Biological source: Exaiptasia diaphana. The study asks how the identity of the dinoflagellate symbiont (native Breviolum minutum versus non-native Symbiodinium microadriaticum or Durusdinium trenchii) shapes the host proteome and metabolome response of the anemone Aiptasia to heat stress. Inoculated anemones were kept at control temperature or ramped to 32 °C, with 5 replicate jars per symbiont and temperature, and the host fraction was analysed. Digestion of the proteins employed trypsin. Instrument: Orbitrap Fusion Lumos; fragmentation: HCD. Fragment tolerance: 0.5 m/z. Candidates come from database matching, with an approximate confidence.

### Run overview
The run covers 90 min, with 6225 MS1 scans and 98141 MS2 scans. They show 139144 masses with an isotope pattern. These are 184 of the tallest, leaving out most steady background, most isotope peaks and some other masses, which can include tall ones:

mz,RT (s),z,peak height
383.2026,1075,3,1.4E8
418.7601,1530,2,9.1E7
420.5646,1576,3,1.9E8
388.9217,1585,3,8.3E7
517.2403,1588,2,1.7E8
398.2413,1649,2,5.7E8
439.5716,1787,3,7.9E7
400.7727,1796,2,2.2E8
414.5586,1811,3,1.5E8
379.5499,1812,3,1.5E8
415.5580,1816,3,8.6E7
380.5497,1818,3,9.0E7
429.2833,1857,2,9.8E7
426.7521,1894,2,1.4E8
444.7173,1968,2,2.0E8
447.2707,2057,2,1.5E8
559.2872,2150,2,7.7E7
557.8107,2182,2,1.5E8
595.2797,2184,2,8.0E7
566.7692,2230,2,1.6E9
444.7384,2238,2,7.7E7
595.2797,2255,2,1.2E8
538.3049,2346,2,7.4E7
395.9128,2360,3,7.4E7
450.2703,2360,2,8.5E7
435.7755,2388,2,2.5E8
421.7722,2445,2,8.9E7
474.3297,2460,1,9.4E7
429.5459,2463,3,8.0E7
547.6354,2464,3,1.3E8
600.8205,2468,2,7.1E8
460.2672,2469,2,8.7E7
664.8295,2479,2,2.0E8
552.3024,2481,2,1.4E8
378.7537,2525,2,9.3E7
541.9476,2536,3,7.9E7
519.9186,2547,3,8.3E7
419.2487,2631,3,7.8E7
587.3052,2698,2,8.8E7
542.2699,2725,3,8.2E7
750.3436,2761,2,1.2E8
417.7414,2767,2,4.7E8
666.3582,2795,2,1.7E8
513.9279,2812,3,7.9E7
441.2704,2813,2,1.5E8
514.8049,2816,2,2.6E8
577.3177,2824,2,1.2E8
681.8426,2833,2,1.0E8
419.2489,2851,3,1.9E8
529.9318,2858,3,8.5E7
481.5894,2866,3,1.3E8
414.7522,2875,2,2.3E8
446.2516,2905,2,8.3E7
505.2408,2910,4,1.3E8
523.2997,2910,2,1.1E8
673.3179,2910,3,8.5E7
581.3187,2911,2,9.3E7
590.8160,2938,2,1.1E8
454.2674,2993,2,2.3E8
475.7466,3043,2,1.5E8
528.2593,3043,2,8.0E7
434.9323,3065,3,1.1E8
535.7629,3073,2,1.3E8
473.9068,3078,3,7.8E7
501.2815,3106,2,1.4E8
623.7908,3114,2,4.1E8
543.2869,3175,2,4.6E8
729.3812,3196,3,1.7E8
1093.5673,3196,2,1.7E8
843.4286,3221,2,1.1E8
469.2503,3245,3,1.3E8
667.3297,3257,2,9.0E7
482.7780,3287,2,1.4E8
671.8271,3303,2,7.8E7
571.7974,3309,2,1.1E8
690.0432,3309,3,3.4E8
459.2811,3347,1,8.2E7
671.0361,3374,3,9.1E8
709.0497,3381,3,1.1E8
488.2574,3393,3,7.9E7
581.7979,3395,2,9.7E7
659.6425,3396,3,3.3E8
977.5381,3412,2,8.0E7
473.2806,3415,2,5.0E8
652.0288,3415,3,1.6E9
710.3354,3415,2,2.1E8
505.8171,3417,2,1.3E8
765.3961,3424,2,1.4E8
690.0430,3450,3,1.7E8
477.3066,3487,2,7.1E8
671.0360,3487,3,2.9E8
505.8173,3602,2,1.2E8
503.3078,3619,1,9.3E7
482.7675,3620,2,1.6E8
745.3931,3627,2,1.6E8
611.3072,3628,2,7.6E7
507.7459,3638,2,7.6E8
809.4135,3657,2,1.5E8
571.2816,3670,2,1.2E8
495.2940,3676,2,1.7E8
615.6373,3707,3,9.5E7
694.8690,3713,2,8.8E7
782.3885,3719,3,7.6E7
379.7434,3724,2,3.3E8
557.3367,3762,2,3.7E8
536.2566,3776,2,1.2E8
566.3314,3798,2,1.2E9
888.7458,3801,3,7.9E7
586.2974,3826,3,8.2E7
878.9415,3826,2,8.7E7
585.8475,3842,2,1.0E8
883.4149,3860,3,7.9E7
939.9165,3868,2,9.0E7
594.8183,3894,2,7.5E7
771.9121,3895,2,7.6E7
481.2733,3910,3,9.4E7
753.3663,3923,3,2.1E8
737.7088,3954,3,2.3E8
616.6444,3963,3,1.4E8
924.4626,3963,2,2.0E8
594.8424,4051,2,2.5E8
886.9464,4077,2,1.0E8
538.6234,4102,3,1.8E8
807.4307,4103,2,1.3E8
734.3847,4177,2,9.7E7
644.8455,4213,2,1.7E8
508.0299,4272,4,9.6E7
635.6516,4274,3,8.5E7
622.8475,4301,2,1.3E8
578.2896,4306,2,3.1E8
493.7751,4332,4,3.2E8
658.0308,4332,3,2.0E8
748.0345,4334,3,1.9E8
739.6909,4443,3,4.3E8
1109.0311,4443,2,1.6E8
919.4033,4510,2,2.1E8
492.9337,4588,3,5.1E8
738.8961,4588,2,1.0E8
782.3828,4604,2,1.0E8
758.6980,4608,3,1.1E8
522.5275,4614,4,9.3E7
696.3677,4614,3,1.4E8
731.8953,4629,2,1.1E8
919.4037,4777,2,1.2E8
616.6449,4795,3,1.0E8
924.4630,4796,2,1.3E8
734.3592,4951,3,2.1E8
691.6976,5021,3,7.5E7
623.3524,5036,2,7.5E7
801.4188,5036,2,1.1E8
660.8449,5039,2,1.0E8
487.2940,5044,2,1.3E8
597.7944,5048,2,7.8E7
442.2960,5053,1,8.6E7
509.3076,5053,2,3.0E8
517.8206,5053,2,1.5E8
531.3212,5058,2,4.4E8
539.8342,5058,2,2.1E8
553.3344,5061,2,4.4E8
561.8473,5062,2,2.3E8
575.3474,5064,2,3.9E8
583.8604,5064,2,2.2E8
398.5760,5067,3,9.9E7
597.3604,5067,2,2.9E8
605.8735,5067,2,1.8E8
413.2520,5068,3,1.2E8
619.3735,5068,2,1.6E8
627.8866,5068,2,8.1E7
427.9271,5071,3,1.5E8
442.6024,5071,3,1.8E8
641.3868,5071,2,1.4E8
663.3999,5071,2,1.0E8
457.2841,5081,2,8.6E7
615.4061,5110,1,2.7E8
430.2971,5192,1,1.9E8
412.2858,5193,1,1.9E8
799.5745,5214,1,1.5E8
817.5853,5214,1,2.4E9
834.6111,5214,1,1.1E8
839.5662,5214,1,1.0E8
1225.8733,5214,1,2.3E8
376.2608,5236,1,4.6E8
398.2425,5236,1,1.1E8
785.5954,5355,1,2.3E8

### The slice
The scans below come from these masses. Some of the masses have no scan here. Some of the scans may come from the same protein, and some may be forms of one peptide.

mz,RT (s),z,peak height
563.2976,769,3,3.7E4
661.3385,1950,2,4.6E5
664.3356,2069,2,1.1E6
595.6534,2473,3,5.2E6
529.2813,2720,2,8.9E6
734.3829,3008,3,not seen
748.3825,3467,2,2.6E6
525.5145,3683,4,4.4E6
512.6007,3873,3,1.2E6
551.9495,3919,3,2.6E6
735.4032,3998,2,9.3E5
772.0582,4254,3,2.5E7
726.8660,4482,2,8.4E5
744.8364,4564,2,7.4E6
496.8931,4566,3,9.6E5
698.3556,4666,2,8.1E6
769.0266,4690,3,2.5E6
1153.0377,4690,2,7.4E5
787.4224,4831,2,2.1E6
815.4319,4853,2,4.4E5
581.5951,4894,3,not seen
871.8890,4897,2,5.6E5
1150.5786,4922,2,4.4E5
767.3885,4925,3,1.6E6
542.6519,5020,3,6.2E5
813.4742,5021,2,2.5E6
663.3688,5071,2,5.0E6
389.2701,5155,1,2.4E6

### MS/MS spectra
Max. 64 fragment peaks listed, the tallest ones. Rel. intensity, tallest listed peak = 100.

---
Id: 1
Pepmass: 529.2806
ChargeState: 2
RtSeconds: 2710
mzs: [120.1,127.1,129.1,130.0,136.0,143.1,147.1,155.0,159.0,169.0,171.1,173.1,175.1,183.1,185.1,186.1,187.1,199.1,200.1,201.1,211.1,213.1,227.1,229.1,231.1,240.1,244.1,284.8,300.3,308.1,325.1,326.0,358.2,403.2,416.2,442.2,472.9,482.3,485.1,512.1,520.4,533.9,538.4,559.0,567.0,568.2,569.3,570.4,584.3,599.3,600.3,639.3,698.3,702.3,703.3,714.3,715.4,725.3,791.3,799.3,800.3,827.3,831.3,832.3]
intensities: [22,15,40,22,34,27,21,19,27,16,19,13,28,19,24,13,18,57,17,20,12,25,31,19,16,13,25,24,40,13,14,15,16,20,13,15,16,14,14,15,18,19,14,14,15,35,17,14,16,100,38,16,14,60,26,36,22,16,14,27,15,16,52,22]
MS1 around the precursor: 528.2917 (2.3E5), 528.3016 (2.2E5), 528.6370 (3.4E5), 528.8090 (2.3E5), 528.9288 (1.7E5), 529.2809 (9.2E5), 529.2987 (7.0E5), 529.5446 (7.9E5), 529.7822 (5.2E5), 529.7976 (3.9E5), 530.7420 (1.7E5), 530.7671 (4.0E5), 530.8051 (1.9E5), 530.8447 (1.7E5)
Peaks accounted for: -
Proposed sequence: no reliable match

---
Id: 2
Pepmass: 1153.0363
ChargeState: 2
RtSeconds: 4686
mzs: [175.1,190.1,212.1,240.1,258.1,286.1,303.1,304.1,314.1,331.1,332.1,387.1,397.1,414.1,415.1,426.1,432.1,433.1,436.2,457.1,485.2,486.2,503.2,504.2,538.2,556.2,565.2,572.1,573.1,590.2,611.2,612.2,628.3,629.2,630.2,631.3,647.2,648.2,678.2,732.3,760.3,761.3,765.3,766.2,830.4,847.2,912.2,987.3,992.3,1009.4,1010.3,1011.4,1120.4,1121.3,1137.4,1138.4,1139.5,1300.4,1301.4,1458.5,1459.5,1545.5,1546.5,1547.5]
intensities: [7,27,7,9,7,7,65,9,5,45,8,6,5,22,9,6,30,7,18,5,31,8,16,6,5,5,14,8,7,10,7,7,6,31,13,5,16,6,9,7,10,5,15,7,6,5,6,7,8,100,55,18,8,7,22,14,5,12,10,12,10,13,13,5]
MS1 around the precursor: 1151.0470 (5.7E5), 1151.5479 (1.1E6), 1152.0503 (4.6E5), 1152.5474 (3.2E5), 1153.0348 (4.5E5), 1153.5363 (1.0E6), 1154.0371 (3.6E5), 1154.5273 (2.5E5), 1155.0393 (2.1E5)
Peaks accounted for:
175.1,y1
436.2,y3
565.2,y4
678.2,y5
765.3,y6
912.2,y7
1009.4,y8
1137.4,y9
1300.4,y10
1458.5,y12
1545.5,y13
331.1,b2
432.1,b3
503.2,b4
590.2,b5
647.2,b6
760.3,b7
847.2,b8
992.3,y8-NH3
1120.4,y9-NH3
314.1,b2-NH3
414.1,b3-H2O
485.2,b4-H2O
572.1,b5-H2O
629.2,b6-H2O
987.3,b10-H2O
190.1,a1
303.1,a2
732.3,a7
433.1,b3 iso1
486.2,b4-H2O iso1
504.2,b4 iso1
630.2,b6-H2O iso1
648.2,b6 iso1
761.3,b7 iso1
766.2,y6 iso1
1010.3,y8 iso1
1138.4,y9 iso1
1301.4,y10 iso1
1459.5,y12 iso1
1546.5,y13 iso1
Proposed sequence: [Carbamidomethyl]-C[Carbamidomethyl]LTASGISGTYQPFSLETC[Carbamidomethyl]R (75%)
Protein: EF-hand domain-containing protein (A0A913WP32), if the peptide is right

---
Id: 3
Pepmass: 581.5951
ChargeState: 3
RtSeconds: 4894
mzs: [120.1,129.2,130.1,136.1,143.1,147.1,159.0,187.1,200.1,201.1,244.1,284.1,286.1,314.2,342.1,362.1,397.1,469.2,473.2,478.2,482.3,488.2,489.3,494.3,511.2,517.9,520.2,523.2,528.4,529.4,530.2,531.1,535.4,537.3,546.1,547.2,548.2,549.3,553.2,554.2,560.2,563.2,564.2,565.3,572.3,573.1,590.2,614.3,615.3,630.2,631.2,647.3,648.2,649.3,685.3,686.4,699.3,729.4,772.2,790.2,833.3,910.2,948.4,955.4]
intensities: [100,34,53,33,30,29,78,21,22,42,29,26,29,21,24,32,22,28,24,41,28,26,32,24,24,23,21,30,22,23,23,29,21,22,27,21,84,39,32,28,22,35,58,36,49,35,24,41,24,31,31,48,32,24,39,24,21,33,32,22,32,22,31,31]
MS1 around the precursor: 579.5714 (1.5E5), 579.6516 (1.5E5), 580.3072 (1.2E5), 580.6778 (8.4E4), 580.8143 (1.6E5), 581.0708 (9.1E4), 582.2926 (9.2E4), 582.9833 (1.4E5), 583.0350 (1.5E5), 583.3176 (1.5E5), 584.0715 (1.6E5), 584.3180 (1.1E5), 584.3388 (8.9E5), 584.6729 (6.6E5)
Peaks accounted for:
147.1,y1
362.1,y3
548.2,y4
647.3,y5
833.3,y6
948.4,y7
244.1,b2
910.2,b8
631.2,b6-NH3
120.1,F immonium
159.0,W immonium
549.3,y4 iso1
Proposed sequence: QDTSDTFDWVWNTK (99%)
Protein: Uncharacterized protein (A0A913XHJ1)

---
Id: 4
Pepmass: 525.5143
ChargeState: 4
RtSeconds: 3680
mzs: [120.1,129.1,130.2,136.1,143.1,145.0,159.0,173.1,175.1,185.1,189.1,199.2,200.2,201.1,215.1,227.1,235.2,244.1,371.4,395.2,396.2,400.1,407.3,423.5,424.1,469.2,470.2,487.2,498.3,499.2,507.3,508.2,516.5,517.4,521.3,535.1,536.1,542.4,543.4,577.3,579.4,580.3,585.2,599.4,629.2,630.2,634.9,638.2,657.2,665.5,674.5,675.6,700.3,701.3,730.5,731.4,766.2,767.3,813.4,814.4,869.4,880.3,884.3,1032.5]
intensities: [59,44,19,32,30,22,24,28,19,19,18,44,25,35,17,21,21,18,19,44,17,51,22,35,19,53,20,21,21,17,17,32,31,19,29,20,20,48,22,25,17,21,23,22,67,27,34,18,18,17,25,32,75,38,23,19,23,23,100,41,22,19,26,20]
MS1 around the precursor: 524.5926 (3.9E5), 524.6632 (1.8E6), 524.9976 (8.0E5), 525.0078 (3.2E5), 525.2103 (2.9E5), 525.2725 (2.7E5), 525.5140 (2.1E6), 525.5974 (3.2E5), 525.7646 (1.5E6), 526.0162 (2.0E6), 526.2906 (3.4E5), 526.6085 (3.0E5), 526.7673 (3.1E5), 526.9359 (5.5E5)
Peaks accounted for:
175.1,y1
395.2,y3
542.4,y4
629.2,y5
700.3,y6
813.4,y7
407.3,y7²⁺
884.3,y8
507.3,y9²⁺
145.0,b2
599.4,b11-H2O²⁺
634.9,b12-H2O²⁺
521.3,parent-H2O⁴⁺
120.1,F immonium
136.1,Y immonium
543.4,y4 iso1
630.2,y5 iso1
701.3,y6 iso1
814.4,y7 iso1
Proposed sequence: SGTVEPHELHQALASFGYR (98%)
Protein: EF-hand domain-containing protein (A0A913WP32)

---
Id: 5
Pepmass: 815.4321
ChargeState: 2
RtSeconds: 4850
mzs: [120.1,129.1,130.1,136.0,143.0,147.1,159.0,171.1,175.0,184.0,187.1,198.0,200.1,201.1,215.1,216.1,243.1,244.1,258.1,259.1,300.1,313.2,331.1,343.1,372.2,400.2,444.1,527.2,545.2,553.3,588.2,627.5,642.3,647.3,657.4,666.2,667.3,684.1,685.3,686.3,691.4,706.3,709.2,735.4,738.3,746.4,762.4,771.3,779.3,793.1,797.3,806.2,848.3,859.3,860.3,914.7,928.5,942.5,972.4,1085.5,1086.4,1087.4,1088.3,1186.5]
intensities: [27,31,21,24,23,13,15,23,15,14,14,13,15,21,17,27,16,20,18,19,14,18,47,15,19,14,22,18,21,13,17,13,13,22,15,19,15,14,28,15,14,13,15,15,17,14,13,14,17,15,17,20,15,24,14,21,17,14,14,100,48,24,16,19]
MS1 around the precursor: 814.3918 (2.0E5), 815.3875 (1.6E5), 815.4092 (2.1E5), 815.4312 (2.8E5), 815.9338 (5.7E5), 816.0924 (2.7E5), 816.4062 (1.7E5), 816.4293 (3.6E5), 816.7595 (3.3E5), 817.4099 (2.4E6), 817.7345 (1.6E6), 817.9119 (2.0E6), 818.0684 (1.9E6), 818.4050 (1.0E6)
Peaks accounted for:
147.1,y1
647.3,y5
746.4,y6
859.3,y7
1085.5,y9
1186.5,y10
129.1,b1
216.1,b2
331.1,b3
444.1,b4
545.2,b5
642.3,b6
771.3,b7
198.0,b2-H2O
313.2,b3-H2O
527.2,b5-H2O
806.2,parent-H2O²⁺
860.3,y7 iso1
1086.4,y9 iso1
Proposed sequence: [Carbamidomethyl]-ASDLTPELVNILC[Carbamidomethyl]K (65%); ASD[Carbamidomethyl]LTPELVNILC[Carbamidomethyl]K (20%)
Same sequence; the site is what is uncertain.
Protein: Calcium-transporting ATPase (A0A913YNT4)

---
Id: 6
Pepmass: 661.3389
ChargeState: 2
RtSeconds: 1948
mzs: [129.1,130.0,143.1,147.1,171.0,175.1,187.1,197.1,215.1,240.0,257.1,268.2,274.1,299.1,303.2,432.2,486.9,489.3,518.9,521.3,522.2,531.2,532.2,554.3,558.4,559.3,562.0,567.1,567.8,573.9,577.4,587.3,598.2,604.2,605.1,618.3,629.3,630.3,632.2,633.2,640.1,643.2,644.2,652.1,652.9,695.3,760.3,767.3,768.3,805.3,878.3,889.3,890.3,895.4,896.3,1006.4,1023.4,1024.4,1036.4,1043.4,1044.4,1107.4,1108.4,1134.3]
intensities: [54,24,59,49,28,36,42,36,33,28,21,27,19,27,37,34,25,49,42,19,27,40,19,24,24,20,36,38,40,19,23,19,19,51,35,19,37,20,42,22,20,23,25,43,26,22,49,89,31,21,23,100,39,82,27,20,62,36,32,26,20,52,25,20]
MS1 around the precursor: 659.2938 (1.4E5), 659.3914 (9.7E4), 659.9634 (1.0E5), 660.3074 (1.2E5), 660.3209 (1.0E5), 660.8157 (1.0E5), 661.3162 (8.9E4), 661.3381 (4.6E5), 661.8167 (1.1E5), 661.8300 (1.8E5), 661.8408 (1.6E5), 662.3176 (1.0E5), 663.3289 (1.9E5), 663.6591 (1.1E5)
Peaks accounted for:
147.1,y1
303.2,y3
432.2,y4
531.2,y5
632.2,y6
760.3,y7
889.3,y8
1036.4,y9
518.9,y9²⁺
1107.4,y10
554.3,y10²⁺
215.1,b2
562.0,b5
197.1,b2-H2O
268.2,b3-H2O
187.1,a2
652.1,parent-H2O²⁺
633.2,y6 iso1
1108.4,y10 iso1
Proposed sequence: LTAM[Oxidation]EQTVEGVK (99%)
Protein: Aminopeptidase (A0A913XCV6)

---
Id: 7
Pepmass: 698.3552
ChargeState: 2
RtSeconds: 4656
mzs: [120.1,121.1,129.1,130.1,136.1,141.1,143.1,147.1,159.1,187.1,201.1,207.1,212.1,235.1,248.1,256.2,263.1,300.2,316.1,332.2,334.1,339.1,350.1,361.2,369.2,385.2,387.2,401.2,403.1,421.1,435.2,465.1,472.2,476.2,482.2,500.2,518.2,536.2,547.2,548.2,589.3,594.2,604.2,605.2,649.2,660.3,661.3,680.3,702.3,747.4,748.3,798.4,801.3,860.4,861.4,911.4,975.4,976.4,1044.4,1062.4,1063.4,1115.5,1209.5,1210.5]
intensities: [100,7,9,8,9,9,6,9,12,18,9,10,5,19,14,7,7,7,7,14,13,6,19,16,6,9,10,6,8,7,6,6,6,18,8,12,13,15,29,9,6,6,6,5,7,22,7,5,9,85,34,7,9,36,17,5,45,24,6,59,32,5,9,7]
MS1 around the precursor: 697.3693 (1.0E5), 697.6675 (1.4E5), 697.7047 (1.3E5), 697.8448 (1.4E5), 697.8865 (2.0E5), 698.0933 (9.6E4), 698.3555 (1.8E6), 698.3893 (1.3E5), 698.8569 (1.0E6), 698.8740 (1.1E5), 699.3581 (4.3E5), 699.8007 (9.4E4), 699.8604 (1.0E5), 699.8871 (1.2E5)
Peaks accounted for:
147.1,y1
248.1,y2
361.2,y3
476.2,y4
547.2,y5
660.3,y6
747.4,y7
860.4,y8
975.4,y9
1062.4,y10
1209.5,y11
187.1,b2
334.1,b3
421.1,b4
536.2,b5
649.2,b6
1044.4,y10-H2O
316.1,b3-H2O
403.1,b4-H2O
518.2,b5-H2O
159.1,a2
120.1,F immonium
548.2,y5 iso1
661.3,y6 iso1
748.3,y7 iso1
861.4,y8 iso1
976.4,y9 iso1
1063.4,y10 iso1
1210.5,y11 iso1
Proposed sequence: ADFSDISIADLTK (99%)
Protein: Calcium-transporting ATPase (A0A913YNT4)

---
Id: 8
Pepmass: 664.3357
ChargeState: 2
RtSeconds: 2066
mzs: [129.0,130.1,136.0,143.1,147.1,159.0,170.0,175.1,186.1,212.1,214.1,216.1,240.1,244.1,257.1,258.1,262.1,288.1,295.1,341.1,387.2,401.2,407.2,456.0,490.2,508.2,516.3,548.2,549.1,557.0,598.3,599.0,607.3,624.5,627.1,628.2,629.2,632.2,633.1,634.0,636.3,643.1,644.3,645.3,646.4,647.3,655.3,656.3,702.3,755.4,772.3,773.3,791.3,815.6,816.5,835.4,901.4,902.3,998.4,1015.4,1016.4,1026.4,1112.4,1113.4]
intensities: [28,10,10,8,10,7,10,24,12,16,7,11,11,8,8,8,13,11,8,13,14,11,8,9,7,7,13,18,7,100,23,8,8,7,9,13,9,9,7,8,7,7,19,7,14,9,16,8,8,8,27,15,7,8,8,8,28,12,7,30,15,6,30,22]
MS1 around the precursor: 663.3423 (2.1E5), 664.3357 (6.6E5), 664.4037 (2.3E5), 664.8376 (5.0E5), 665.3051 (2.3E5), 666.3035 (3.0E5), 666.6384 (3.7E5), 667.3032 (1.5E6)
Peaks accounted for:
175.1,y1
288.1,y2
401.2,y3
516.3,y4
644.3,y5
772.3,y6
901.4,y7
1015.4,y8
508.2,y8²⁺
1112.4,y9
557.0,y9²⁺
607.3,y10²⁺
636.3,y11²⁺
216.1,b3
755.4,y6-NH3
998.4,y8-NH3
295.1,b4-H2O
655.3,parent-H2O²⁺
645.3,y5 iso1
773.3,y6 iso1
902.3,y7 iso1
1016.4,y8 iso1
1113.4,y9 iso1
Proposed sequence: GGTPNEQQDLIR (99%)
Protein: Aminopeptidase (A0A913XCV6)

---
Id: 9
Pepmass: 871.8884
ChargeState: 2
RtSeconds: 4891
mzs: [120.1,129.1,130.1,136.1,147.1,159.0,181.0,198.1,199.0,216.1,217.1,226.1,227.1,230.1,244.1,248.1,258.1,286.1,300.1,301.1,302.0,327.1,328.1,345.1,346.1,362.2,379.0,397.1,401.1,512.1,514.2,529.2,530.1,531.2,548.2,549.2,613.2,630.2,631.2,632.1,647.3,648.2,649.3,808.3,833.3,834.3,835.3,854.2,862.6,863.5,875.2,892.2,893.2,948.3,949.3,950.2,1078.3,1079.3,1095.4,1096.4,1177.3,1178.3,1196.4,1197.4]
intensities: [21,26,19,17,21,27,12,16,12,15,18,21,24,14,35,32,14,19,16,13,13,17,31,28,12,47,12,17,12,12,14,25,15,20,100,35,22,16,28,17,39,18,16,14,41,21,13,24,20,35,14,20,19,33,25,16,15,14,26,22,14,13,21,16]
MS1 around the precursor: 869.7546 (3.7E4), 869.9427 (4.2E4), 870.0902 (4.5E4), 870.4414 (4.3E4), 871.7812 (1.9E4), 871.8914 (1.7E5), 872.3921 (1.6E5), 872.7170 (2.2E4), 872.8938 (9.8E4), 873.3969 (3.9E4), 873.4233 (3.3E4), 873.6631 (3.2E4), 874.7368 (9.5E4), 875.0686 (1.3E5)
Same neutral mass as scan 3, in a different charge state and at about the same time. The peaks in common include that scan's b2, y1, y3, y4, y5, y6 and y7.
Peaks accounted for:
147.1,y1
248.1,y2
362.2,y3
548.2,y4
647.3,y5
833.3,y6
948.3,y7
1095.4,y8
1196.4,y9
244.1,b2
345.1,b3
648.2,b6
129.1,y1-H2O
230.1,y2-H2O
226.1,b2-H2O
227.1,b2-NH3
327.1,b3-H2O
328.1,b3-NH3
529.2,b5-H2O
631.2,b6-NH3
892.2,b8-H2O
1078.3,b9-H2O
1177.3,b10-H2O
216.1,a2
630.2,b6-H2O or y5-NH3
120.1,F immonium
159.0,W immonium
549.2,y4 iso1
834.3,y6 iso1
949.3,y7 iso1
1178.3,b10-H2O iso1
1197.4,y9 iso1
Proposed sequence: QDTSDTFDWVWNTK (99%)
Protein: Uncharacterized protein (A0A913XHJ1)

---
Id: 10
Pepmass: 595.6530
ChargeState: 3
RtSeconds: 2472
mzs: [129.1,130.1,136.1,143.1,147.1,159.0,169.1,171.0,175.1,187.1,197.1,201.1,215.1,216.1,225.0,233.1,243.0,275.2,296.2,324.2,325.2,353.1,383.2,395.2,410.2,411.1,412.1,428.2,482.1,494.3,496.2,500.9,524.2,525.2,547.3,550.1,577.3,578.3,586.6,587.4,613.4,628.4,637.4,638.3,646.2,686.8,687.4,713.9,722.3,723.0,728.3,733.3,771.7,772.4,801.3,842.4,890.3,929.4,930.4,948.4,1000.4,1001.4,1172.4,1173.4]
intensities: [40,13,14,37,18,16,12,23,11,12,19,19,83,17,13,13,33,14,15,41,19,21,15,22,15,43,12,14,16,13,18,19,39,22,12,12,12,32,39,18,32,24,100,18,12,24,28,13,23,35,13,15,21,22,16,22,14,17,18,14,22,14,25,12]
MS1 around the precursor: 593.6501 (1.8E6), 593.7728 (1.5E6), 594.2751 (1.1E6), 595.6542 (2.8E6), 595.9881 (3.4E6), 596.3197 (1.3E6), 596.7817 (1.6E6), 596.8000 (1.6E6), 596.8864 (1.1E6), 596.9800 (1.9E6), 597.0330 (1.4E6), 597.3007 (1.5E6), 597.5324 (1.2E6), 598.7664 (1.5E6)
Peaks accounted for:
147.1,y1
275.2,y2
613.4,y6
728.3,y7
1000.4,y10
500.9,y10²⁺
637.4,y13²⁺
686.8,y14²⁺
722.3,y15²⁺
482.1,y15³⁺
243.0,b2
129.1,y1-H2O
628.4,y13-H2O²⁺
225.0,b2-H2O
324.2,b3-H2O
395.2,b4-H2O
494.3,b5-H2O
215.1,a2
586.6,y12²⁺ or b12²⁺
842.4,y8 or b9
1172.4,b12 or y12
1001.4,y10 iso1
Proposed sequence: EIVAVTGDGTNDGPALKK (99%)
Protein: Calcium-transporting ATPase (A0A913YNT4)

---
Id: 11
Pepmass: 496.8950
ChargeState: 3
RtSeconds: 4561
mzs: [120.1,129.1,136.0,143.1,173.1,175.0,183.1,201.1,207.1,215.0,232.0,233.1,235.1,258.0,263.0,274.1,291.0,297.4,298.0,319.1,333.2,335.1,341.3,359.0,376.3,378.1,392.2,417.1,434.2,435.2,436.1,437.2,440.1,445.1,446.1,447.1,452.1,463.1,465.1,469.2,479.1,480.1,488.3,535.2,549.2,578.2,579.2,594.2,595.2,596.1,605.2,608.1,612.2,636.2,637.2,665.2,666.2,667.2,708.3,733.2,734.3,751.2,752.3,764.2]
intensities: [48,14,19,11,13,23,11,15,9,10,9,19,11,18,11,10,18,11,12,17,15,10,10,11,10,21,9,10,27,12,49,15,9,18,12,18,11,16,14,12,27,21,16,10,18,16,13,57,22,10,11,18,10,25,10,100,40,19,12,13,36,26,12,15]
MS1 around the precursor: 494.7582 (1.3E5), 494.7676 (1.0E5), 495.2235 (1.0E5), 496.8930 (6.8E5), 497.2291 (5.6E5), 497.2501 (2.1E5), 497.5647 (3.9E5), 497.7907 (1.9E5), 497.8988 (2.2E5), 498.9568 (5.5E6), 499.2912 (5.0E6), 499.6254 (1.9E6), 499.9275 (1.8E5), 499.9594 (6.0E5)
Peaks accounted for:
175.0,y1
274.1,y2
434.2,y3
594.2,y4
665.2,y5
764.2,y6
201.1,b2
463.1,b4
578.2,b5
608.1,b10²⁺
417.1,y3-NH3
445.1,b4-H2O
173.1,a2
120.1,F immonium
595.2,y4 iso1
666.2,y5 iso1
Proposed sequence: ISFDDFVAC[Carbamidomethyl]C[Carbamidomethyl]VR (99%)
Protein: EF-hand domain-containing protein (A0A913WP32)

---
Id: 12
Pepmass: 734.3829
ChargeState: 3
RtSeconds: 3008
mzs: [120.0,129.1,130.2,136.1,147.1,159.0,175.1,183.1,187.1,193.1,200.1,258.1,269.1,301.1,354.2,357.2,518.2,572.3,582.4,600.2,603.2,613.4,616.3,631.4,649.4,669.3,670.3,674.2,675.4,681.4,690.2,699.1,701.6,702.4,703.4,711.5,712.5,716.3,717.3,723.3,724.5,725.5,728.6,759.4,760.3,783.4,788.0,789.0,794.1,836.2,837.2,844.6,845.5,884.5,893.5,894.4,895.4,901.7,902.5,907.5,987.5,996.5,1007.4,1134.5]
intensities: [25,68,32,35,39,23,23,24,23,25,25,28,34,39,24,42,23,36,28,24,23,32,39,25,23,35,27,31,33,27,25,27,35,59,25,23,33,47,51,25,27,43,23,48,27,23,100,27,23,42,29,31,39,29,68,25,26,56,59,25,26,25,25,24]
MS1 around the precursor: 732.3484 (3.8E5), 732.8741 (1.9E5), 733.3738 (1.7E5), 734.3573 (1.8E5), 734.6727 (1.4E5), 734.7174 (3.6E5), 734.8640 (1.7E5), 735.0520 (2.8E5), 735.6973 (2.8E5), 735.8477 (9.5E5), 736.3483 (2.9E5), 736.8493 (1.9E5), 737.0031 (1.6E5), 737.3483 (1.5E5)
Peaks accounted for:
147.1,y1
357.2,y3
582.4,y5
669.3,y6
895.4,y8
996.5,y9
675.4,y12²⁺
759.4,y14²⁺
788.0,y15²⁺
902.5,y17²⁺
987.5,y19²⁺
603.2,b13²⁺
129.1,y1-H2O
258.1,a4
728.6,parent-H2O³⁺
Proposed sequence: GNGGINNGPATDHTLLSPQPIK (99%)
Protein: Uncharacterized protein (A0A913XHJ1)

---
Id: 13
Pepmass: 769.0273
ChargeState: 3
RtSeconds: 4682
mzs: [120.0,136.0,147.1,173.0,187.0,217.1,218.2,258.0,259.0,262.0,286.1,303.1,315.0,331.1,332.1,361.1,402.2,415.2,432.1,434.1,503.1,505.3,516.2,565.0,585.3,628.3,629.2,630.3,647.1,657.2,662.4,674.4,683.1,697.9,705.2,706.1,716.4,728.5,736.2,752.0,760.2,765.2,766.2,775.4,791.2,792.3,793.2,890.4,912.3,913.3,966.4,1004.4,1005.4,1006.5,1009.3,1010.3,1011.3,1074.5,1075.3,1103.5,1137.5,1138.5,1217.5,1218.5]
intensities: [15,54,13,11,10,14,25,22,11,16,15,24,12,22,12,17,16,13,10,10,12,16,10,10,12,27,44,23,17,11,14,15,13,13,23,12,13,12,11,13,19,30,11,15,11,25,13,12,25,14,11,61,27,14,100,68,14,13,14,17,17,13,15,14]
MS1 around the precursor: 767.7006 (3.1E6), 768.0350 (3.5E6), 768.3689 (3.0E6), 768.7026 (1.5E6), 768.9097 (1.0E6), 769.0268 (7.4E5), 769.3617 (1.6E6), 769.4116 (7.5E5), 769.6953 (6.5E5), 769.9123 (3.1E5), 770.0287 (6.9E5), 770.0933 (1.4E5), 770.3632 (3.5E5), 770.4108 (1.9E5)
Peaks accounted for:
565.0,y4
765.2,y6
912.3,y7
1009.3,y8
505.3,y8²⁺
1137.5,y9
331.1,b2
432.1,b3
647.1,b6
760.2,b7
629.2,b6-H2O
303.1,a2
503.1,b4 or b10²⁺
120.0,F immonium
136.0,Y immonium
630.3,b6-H2O iso1
766.2,y6 iso1
913.3,y7 iso1
1010.3,y8 iso1
1138.5,y9 iso1
Proposed sequence: [Carbamidomethyl]-C[Carbamidomethyl]LTASGISGTYQPFSLETC[Carbamidomethyl]R (75%)
Protein: EF-hand domain-containing protein (A0A913WP32), if the peptide is right

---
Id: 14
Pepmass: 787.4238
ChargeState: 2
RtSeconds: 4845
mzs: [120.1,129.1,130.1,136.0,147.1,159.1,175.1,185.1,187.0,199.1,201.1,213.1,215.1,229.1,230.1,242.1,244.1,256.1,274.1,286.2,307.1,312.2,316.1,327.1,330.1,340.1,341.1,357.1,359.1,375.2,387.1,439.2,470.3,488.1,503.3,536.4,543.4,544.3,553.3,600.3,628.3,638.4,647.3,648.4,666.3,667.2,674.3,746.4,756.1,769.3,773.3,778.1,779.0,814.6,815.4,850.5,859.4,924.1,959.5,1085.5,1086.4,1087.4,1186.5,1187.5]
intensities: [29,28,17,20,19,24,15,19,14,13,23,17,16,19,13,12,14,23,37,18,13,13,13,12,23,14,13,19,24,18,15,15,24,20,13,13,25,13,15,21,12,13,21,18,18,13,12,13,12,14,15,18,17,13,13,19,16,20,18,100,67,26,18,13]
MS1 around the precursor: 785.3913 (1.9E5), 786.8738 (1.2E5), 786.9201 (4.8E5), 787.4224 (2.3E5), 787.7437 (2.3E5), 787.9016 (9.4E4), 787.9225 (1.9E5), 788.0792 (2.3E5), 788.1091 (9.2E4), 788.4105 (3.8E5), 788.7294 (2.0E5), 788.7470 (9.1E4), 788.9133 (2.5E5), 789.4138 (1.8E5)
Peaks accounted for:
147.1,y1
307.1,y2
647.3,y5
746.4,y6
859.4,y7
1085.5,y9
543.4,y9²⁺
1186.5,y10
159.1,b2
274.1,b3
387.1,b4
488.1,b5
256.1,b3-H2O
470.3,b5-H2O
359.1,a4
778.1,parent-H2O²⁺
1086.4,y9 iso1
1187.5,y10 iso1
Proposed sequence: ASDLTPELVNILC[Carbamidomethyl]K selected as M+1 (99%)
Protein: Calcium-transporting ATPase (A0A913YNT4)

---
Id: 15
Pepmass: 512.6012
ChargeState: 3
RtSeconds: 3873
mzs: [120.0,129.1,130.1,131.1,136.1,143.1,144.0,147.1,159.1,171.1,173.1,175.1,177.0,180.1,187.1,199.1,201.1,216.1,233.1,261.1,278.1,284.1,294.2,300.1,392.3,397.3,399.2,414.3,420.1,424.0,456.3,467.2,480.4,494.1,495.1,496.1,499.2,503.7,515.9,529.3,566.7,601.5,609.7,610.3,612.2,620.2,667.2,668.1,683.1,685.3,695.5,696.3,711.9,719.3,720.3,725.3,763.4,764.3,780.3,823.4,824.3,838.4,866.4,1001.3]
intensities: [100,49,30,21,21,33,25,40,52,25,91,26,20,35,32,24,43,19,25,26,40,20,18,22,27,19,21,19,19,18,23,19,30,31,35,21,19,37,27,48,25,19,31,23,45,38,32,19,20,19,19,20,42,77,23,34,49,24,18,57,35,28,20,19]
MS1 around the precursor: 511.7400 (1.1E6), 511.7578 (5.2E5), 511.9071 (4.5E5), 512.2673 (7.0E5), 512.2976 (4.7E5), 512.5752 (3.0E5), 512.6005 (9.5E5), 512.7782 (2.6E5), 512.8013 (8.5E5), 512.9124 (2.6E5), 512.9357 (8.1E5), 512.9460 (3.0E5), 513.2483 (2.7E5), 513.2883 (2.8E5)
Peaks accounted for:
147.1,y1
294.2,y2
515.9,y9²⁺
566.7,y10²⁺
609.7,y11²⁺
711.9,y13²⁺
171.1,b2
695.5,b13²⁺
129.1,y1-H2O
300.1,b3-H2O
143.1,a2
120.0,F immonium
Proposed sequence: LGFSTSGNHLDIFK (99%)
Protein: Aminopeptidase (A0A913XCV6)

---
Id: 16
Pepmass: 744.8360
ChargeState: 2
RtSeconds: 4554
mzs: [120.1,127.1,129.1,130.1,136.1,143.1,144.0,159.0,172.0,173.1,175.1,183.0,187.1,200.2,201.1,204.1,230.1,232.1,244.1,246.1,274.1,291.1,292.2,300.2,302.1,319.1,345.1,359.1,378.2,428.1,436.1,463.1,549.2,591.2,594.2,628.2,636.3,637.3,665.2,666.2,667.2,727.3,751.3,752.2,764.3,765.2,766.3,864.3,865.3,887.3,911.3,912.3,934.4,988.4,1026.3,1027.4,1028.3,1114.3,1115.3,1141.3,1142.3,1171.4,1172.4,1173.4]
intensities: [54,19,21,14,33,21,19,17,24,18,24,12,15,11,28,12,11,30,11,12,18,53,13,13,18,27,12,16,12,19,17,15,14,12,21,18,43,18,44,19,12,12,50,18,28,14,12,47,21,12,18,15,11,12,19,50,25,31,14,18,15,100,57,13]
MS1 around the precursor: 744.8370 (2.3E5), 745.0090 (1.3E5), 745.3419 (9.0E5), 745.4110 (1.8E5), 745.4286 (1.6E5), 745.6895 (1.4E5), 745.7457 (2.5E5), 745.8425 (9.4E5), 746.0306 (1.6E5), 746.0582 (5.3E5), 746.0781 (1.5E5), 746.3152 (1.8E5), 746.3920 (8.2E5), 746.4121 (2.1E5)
Same neutral mass as scan 11, at another charge and at about the same time. Shared peaks include scan 11's b2, b4, y1, y2, y4, y5 and y6.
Peaks accounted for:
175.1,y1
274.1,y2
594.2,y4
665.2,y5
764.3,y6
911.3,y7
1026.3,y8
1141.3,y9
201.1,b2
463.1,b4
183.0,b2-H2O
120.1,F immonium
666.2,y5 iso1
765.2,y6 iso1
1142.3,y9 iso1
Proposed sequence: ISFDDFVAC[Carbamidomethyl]C[Carbamidomethyl]VR (99%)
Protein: EF-hand domain-containing protein (A0A913WP32)

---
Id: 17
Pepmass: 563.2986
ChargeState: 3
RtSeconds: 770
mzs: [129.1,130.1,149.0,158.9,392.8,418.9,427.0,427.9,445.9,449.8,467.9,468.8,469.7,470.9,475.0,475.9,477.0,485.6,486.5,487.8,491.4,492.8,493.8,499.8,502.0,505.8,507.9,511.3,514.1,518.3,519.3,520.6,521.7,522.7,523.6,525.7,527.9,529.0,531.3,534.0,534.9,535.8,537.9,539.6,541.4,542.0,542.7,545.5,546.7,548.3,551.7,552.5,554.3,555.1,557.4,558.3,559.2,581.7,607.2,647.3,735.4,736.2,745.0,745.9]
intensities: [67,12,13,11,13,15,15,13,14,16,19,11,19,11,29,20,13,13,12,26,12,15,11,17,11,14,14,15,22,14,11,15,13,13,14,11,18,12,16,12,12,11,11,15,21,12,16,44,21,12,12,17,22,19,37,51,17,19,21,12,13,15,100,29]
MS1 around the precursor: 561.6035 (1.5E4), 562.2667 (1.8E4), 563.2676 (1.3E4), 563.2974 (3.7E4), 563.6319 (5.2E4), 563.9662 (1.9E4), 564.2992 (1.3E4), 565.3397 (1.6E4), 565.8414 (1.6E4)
Peaks accounted for:
607.2,y7
735.4,y8
418.9,y9²⁺
531.3,y11²⁺
745.0,y15²⁺
427.0,b8²⁺
541.4,b10²⁺
129.1,b3²⁺ or y1-H2O
557.4,parent-H2O³⁺
Proposed sequence: AKGDRVPQTQGGSSATK (90%)
Protein: SAFB-like transcription modulator (A0A913X0D3)

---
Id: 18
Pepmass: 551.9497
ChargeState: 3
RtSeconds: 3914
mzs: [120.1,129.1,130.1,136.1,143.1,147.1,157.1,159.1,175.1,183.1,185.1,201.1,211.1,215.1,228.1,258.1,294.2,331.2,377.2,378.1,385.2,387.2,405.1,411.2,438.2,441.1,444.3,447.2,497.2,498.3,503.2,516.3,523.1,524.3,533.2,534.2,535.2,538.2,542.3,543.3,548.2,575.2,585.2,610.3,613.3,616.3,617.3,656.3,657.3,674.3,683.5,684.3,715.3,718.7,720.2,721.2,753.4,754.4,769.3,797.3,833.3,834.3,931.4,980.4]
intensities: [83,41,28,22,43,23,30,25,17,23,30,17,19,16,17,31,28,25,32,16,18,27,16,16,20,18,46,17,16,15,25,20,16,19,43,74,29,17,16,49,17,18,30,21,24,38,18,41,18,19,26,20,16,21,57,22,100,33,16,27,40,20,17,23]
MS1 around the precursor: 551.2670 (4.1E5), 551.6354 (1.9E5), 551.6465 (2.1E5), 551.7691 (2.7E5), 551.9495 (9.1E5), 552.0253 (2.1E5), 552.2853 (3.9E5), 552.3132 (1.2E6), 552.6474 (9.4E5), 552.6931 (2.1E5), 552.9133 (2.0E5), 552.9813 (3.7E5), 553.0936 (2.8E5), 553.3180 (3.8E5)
Peaks accounted for:
147.1,y1
548.2,y4
720.2,y6
833.3,y7
980.4,y8
503.2,y13³⁺
575.2,b5
674.3,b6
411.2,b7²⁺
129.1,y1-H2O
656.3,b6-H2O
447.2,y3 or b4
120.1,F immonium
136.1,Y immonium
657.3,b6-H2O iso1
721.2,y6 iso1
834.3,y7 iso1
Proposed sequence: M[Oxidation]TVVQVFLGDTHYK (99%)
Protein: Calcium-transporting ATPase (A0A913YNT4)

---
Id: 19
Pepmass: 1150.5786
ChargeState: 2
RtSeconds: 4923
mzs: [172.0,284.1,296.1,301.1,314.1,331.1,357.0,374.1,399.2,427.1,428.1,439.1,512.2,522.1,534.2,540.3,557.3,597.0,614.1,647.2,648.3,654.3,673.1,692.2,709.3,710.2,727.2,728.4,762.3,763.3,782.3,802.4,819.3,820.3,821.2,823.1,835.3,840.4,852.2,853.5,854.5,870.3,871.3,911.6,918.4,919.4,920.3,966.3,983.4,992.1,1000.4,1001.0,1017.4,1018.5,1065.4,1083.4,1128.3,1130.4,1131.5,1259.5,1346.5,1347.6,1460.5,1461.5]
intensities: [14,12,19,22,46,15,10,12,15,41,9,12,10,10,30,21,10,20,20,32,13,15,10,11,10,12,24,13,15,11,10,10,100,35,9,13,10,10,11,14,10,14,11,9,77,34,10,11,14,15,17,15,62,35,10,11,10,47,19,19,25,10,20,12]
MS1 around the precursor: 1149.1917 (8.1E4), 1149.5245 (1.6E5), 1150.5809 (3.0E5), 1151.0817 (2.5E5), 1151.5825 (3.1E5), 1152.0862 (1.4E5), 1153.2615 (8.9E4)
Peaks accounted for:
374.1,y3
534.2,y4
647.2,y5
762.3,y6
819.3,y7
918.4,y8
1017.4,y9
1130.4,y10
1259.5,y11
1346.5,y12
1460.5,y13
172.0,b2
301.1,b3
614.1,b6
727.2,b7
840.4,b8
284.1,b3-NH3
597.0,b6-NH3
709.3,b7-H2O
710.2,b7-NH3
1000.4,y9-NH3 or y18²⁺
648.3,y5 iso1
728.4,b7 iso1
820.3,y7 iso1
919.4,y8 iso1
1018.5,y9 iso1
1131.5,y10 iso1
1347.6,y12 iso1
1461.5,y13 iso1
Proposed sequence: NGEPSEILNSEIVVGDLC[Carbamidomethyl]QVK (99%)
Protein: Calcium-transporting ATPase (A0A913YNT4)

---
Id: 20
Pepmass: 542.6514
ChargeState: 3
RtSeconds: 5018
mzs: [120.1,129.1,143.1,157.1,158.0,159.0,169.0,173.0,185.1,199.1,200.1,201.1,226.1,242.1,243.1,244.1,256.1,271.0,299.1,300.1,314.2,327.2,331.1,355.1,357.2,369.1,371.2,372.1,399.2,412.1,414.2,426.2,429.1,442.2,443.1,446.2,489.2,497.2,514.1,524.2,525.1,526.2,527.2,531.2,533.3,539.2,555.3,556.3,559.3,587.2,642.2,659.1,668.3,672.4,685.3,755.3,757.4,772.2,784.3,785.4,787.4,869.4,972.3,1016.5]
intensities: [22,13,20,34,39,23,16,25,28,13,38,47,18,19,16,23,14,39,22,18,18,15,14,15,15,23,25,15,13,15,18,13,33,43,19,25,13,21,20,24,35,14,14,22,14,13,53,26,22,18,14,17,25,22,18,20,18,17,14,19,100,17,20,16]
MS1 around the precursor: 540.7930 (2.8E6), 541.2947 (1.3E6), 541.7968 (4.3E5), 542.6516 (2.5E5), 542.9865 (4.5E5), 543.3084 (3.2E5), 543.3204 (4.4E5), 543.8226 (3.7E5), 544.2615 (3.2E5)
Peaks accounted for:
371.2,y3
442.2,y4
555.3,y5
755.3,y7
1016.5,y9
185.1,b2
256.1,b3
757.4,b8
158.0,y1-NH3
527.2,b11-H2O²⁺
157.1,a2 or y1-H2O
120.1,F immonium
556.3,y5 iso1
Proposed sequence: AIASPAVFNSLLAPVR (99%)
Protein: Calcium-transporting ATPase (A0A913YNT4)

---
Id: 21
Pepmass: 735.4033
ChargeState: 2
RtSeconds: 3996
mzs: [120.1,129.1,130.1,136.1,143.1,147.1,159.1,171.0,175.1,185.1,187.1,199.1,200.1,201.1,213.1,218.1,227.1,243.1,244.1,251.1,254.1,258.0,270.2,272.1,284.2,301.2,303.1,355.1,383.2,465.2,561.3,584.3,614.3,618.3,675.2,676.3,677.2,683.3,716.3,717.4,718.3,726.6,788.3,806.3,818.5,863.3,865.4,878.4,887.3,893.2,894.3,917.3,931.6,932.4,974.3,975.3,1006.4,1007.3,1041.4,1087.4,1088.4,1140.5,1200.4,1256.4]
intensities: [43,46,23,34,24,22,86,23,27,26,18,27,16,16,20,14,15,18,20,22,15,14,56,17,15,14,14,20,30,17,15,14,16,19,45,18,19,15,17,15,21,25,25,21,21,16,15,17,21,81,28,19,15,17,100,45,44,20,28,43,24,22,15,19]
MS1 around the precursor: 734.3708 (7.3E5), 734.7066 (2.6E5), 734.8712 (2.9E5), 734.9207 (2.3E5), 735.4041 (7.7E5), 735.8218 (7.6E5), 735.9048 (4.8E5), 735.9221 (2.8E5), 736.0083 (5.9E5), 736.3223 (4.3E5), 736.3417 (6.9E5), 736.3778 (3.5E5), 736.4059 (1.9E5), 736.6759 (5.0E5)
Peaks accounted for:
175.1,y1
618.3,y6
675.2,y7
788.3,y8
917.3,y9
974.3,y10
1087.4,y11
1200.4,y12
171.0,b2
270.2,b3
383.2,b4
143.1,a2
355.1,a4
726.6,parent-H2O²⁺
676.3,y7 iso1
975.3,y10 iso1
1088.4,y11 iso1
Proposed sequence: GIVLIGEIGGGAEER (99%)
Protein: Succinate--CoA ligase [ADP/GDP-forming] subunit alpha, mitochondrial (A0A913X3Z6)

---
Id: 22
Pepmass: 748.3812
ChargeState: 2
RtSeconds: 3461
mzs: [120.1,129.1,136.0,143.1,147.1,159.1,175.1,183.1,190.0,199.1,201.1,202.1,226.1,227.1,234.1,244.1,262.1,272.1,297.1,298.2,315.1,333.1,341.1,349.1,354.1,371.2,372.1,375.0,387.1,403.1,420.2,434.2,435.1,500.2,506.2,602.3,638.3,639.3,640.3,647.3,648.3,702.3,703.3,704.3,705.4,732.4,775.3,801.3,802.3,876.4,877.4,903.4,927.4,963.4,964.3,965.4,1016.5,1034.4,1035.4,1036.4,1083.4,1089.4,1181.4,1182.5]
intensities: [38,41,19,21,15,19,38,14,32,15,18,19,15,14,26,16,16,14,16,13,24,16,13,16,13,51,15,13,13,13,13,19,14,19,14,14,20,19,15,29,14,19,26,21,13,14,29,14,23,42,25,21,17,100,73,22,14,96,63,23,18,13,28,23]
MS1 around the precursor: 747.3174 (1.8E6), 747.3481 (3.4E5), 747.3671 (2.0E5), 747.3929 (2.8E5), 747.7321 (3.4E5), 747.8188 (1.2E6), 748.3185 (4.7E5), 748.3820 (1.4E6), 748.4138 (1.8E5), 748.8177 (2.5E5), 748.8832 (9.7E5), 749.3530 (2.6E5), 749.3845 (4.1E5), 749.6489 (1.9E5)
Peaks accounted for:
175.1,y1
371.2,y3
500.2,y4
647.3,y5
775.3,y6
876.4,y7
963.4,y8
1034.4,y9
1181.4,y10
201.1,b2
315.1,b3
354.1,y3-NH3
1016.5,y9-H2O
183.1,b2-H2O
297.1,b3-H2O
602.3,b6-H2O
703.3,b7-H2O
434.2,a4
120.1,F immonium
372.1,y3 iso1
877.4,y7 iso1
964.3,y8 iso1
1035.4,y9 iso1
1182.5,y10 iso1
Proposed sequence: LSNFASTQFEPVR (99%)
Protein: Aminopeptidase (A0A913XCV6)

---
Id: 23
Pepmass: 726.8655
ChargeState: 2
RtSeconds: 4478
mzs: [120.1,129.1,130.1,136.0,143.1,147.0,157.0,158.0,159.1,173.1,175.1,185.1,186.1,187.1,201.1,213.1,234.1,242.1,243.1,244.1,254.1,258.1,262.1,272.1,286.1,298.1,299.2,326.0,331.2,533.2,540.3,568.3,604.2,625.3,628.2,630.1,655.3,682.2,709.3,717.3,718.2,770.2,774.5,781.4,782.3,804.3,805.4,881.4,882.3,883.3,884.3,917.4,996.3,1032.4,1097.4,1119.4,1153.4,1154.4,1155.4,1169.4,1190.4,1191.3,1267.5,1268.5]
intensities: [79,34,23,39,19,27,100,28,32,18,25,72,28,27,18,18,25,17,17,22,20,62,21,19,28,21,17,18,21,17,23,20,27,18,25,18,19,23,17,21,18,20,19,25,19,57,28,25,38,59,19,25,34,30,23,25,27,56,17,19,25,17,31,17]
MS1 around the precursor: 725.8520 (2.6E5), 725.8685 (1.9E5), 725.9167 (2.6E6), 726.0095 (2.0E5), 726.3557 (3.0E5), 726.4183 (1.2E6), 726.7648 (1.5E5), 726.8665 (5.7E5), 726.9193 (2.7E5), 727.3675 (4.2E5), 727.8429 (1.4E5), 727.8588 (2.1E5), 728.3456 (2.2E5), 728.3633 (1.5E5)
Compared with scan 7, the neutral mass is about 57.02 Da heavier. The peaks in common include that scan's y1. Moved by the same mass: that scan's y4 to 533.2, y5 to 604.2, y6 to 717.3, y7 to 804.3, y8 to 917.4.
Peaks accounted for:
147.0,y1
533.2,y4
604.2,y5
717.3,y6
804.3,y7
917.4,y8
1032.4,y9
1119.4,y10
129.1,y1-H2O
159.1,a2
120.1,F immonium
805.4,y7 iso1
Proposed sequence: ADFSDISIAD[Carbamidomethyl]LTK (70%)
Protein: Calcium-transporting ATPase (A0A913YNT4), if the peptide is right

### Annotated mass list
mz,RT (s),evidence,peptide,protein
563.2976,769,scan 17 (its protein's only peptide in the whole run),AKGDRVPQTQGGSSATK,SAFB-like transcription modulator (A0A913X0D3) (rests on one peptide)
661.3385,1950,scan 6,LTAM[Oxidation]EQTVEGVK,Aminopeptidase (A0A913XCV6)
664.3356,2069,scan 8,GGTPNEQQDLIR,Aminopeptidase (A0A913XCV6)
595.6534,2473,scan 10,EIVAVTGDGTNDGPALKK,Calcium-transporting ATPase (A0A913YNT4)
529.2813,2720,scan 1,no label,-
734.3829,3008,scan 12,GNGGINNGPATDHTLLSPQPIK,Uncharacterized protein (A0A913XHJ1)
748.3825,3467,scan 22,LSNFASTQFEPVR,Aminopeptidase (A0A913XCV6)
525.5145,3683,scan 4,SGTVEPHELHQALASFGYR,EF-hand domain-containing protein (A0A913WP32)
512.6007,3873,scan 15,LGFSTSGNHLDIFK,Aminopeptidase (A0A913XCV6)
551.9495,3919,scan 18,M[Oxidation]TVVQVFLGDTHYK,Calcium-transporting ATPase (A0A913YNT4)
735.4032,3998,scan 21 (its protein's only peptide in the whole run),GIVLIGEIGGGAEER,"Succinate--CoA ligase [ADP/GDP-forming] subunit alpha, mitochondrial (A0A913X3Z6) (rests on one peptide)"
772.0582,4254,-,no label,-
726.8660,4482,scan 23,ADFSDISIAD[Carbamidomethyl]LTK (uncertain),"Calcium-transporting ATPase (A0A913YNT4), if the peptide is right"
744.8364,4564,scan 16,ISFDDFVAC[Carbamidomethyl]C[Carbamidomethyl]VR,EF-hand domain-containing protein (A0A913WP32)
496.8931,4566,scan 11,ISFDDFVAC[Carbamidomethyl]C[Carbamidomethyl]VR,EF-hand domain-containing protein (A0A913WP32)
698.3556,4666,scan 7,ADFSDISIADLTK,Calcium-transporting ATPase (A0A913YNT4)
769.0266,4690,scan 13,[Carbamidomethyl]-C[Carbamidomethyl]LTASGISGTYQPFSLETC[Carbamidomethyl]R (uncertain),"EF-hand domain-containing protein (A0A913WP32), if the peptide is right"
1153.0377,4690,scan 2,[Carbamidomethyl]-C[Carbamidomethyl]LTASGISGTYQPFSLETC[Carbamidomethyl]R (uncertain),"EF-hand domain-containing protein (A0A913WP32), if the peptide is right"
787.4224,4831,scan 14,ASDLTPELVNILC[Carbamidomethyl]K selected as M+1,Calcium-transporting ATPase (A0A913YNT4)
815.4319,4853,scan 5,[Carbamidomethyl]-ASDLTPELVNILC[Carbamidomethyl]K (site uncertain),Calcium-transporting ATPase (A0A913YNT4)
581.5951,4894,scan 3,QDTSDTFDWVWNTK,Uncharacterized protein (A0A913XHJ1)
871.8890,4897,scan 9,QDTSDTFDWVWNTK,Uncharacterized protein (A0A913XHJ1)
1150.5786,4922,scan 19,NGEPSEILNSEIVVGDLC[Carbamidomethyl]QVK,Calcium-transporting ATPase (A0A913YNT4)
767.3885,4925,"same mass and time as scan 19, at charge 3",NGEPSEILNSEIVVGDLC[Carbamidomethyl]QVK,Calcium-transporting ATPase (A0A913YNT4)
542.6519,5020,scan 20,AIASPAVFNSLLAPVR,Calcium-transporting ATPase (A0A913YNT4)
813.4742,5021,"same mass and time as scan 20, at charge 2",AIASPAVFNSLLAPVR,Calcium-transporting ATPase (A0A913YNT4)
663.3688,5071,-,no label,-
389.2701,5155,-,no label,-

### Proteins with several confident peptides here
- Scans 3, 9 and 12: 2 peptides of Uncharacterized protein (A0A913XHJ1). These scans cover residues 34-69 of its 125 residues.
- Scans 4, 11 and 16: 2 peptides of EF-hand domain-containing protein (A0A913WP32). These scans cover residues 106-124 and 143-154 of its 187 residues. Scans 2 and 13 may belong here too.
- Scans 5, 7, 10, 14, 18, 19 and 20: 6 peptides of Calcium-transporting ATPase (A0A913YNT4). These scans cover residues 25-37, 187-207, 456-469, 474-487, 764-781 and 1099-1114 of its 1144 residues. Scan 23 may belong here too.
- Scans 6, 8, 15 and 22: 4 peptides of Aminopeptidase (A0A913XCV6). These scans cover residues 216-228, 739-752, 818-829 and 932-943 of its 970 residues.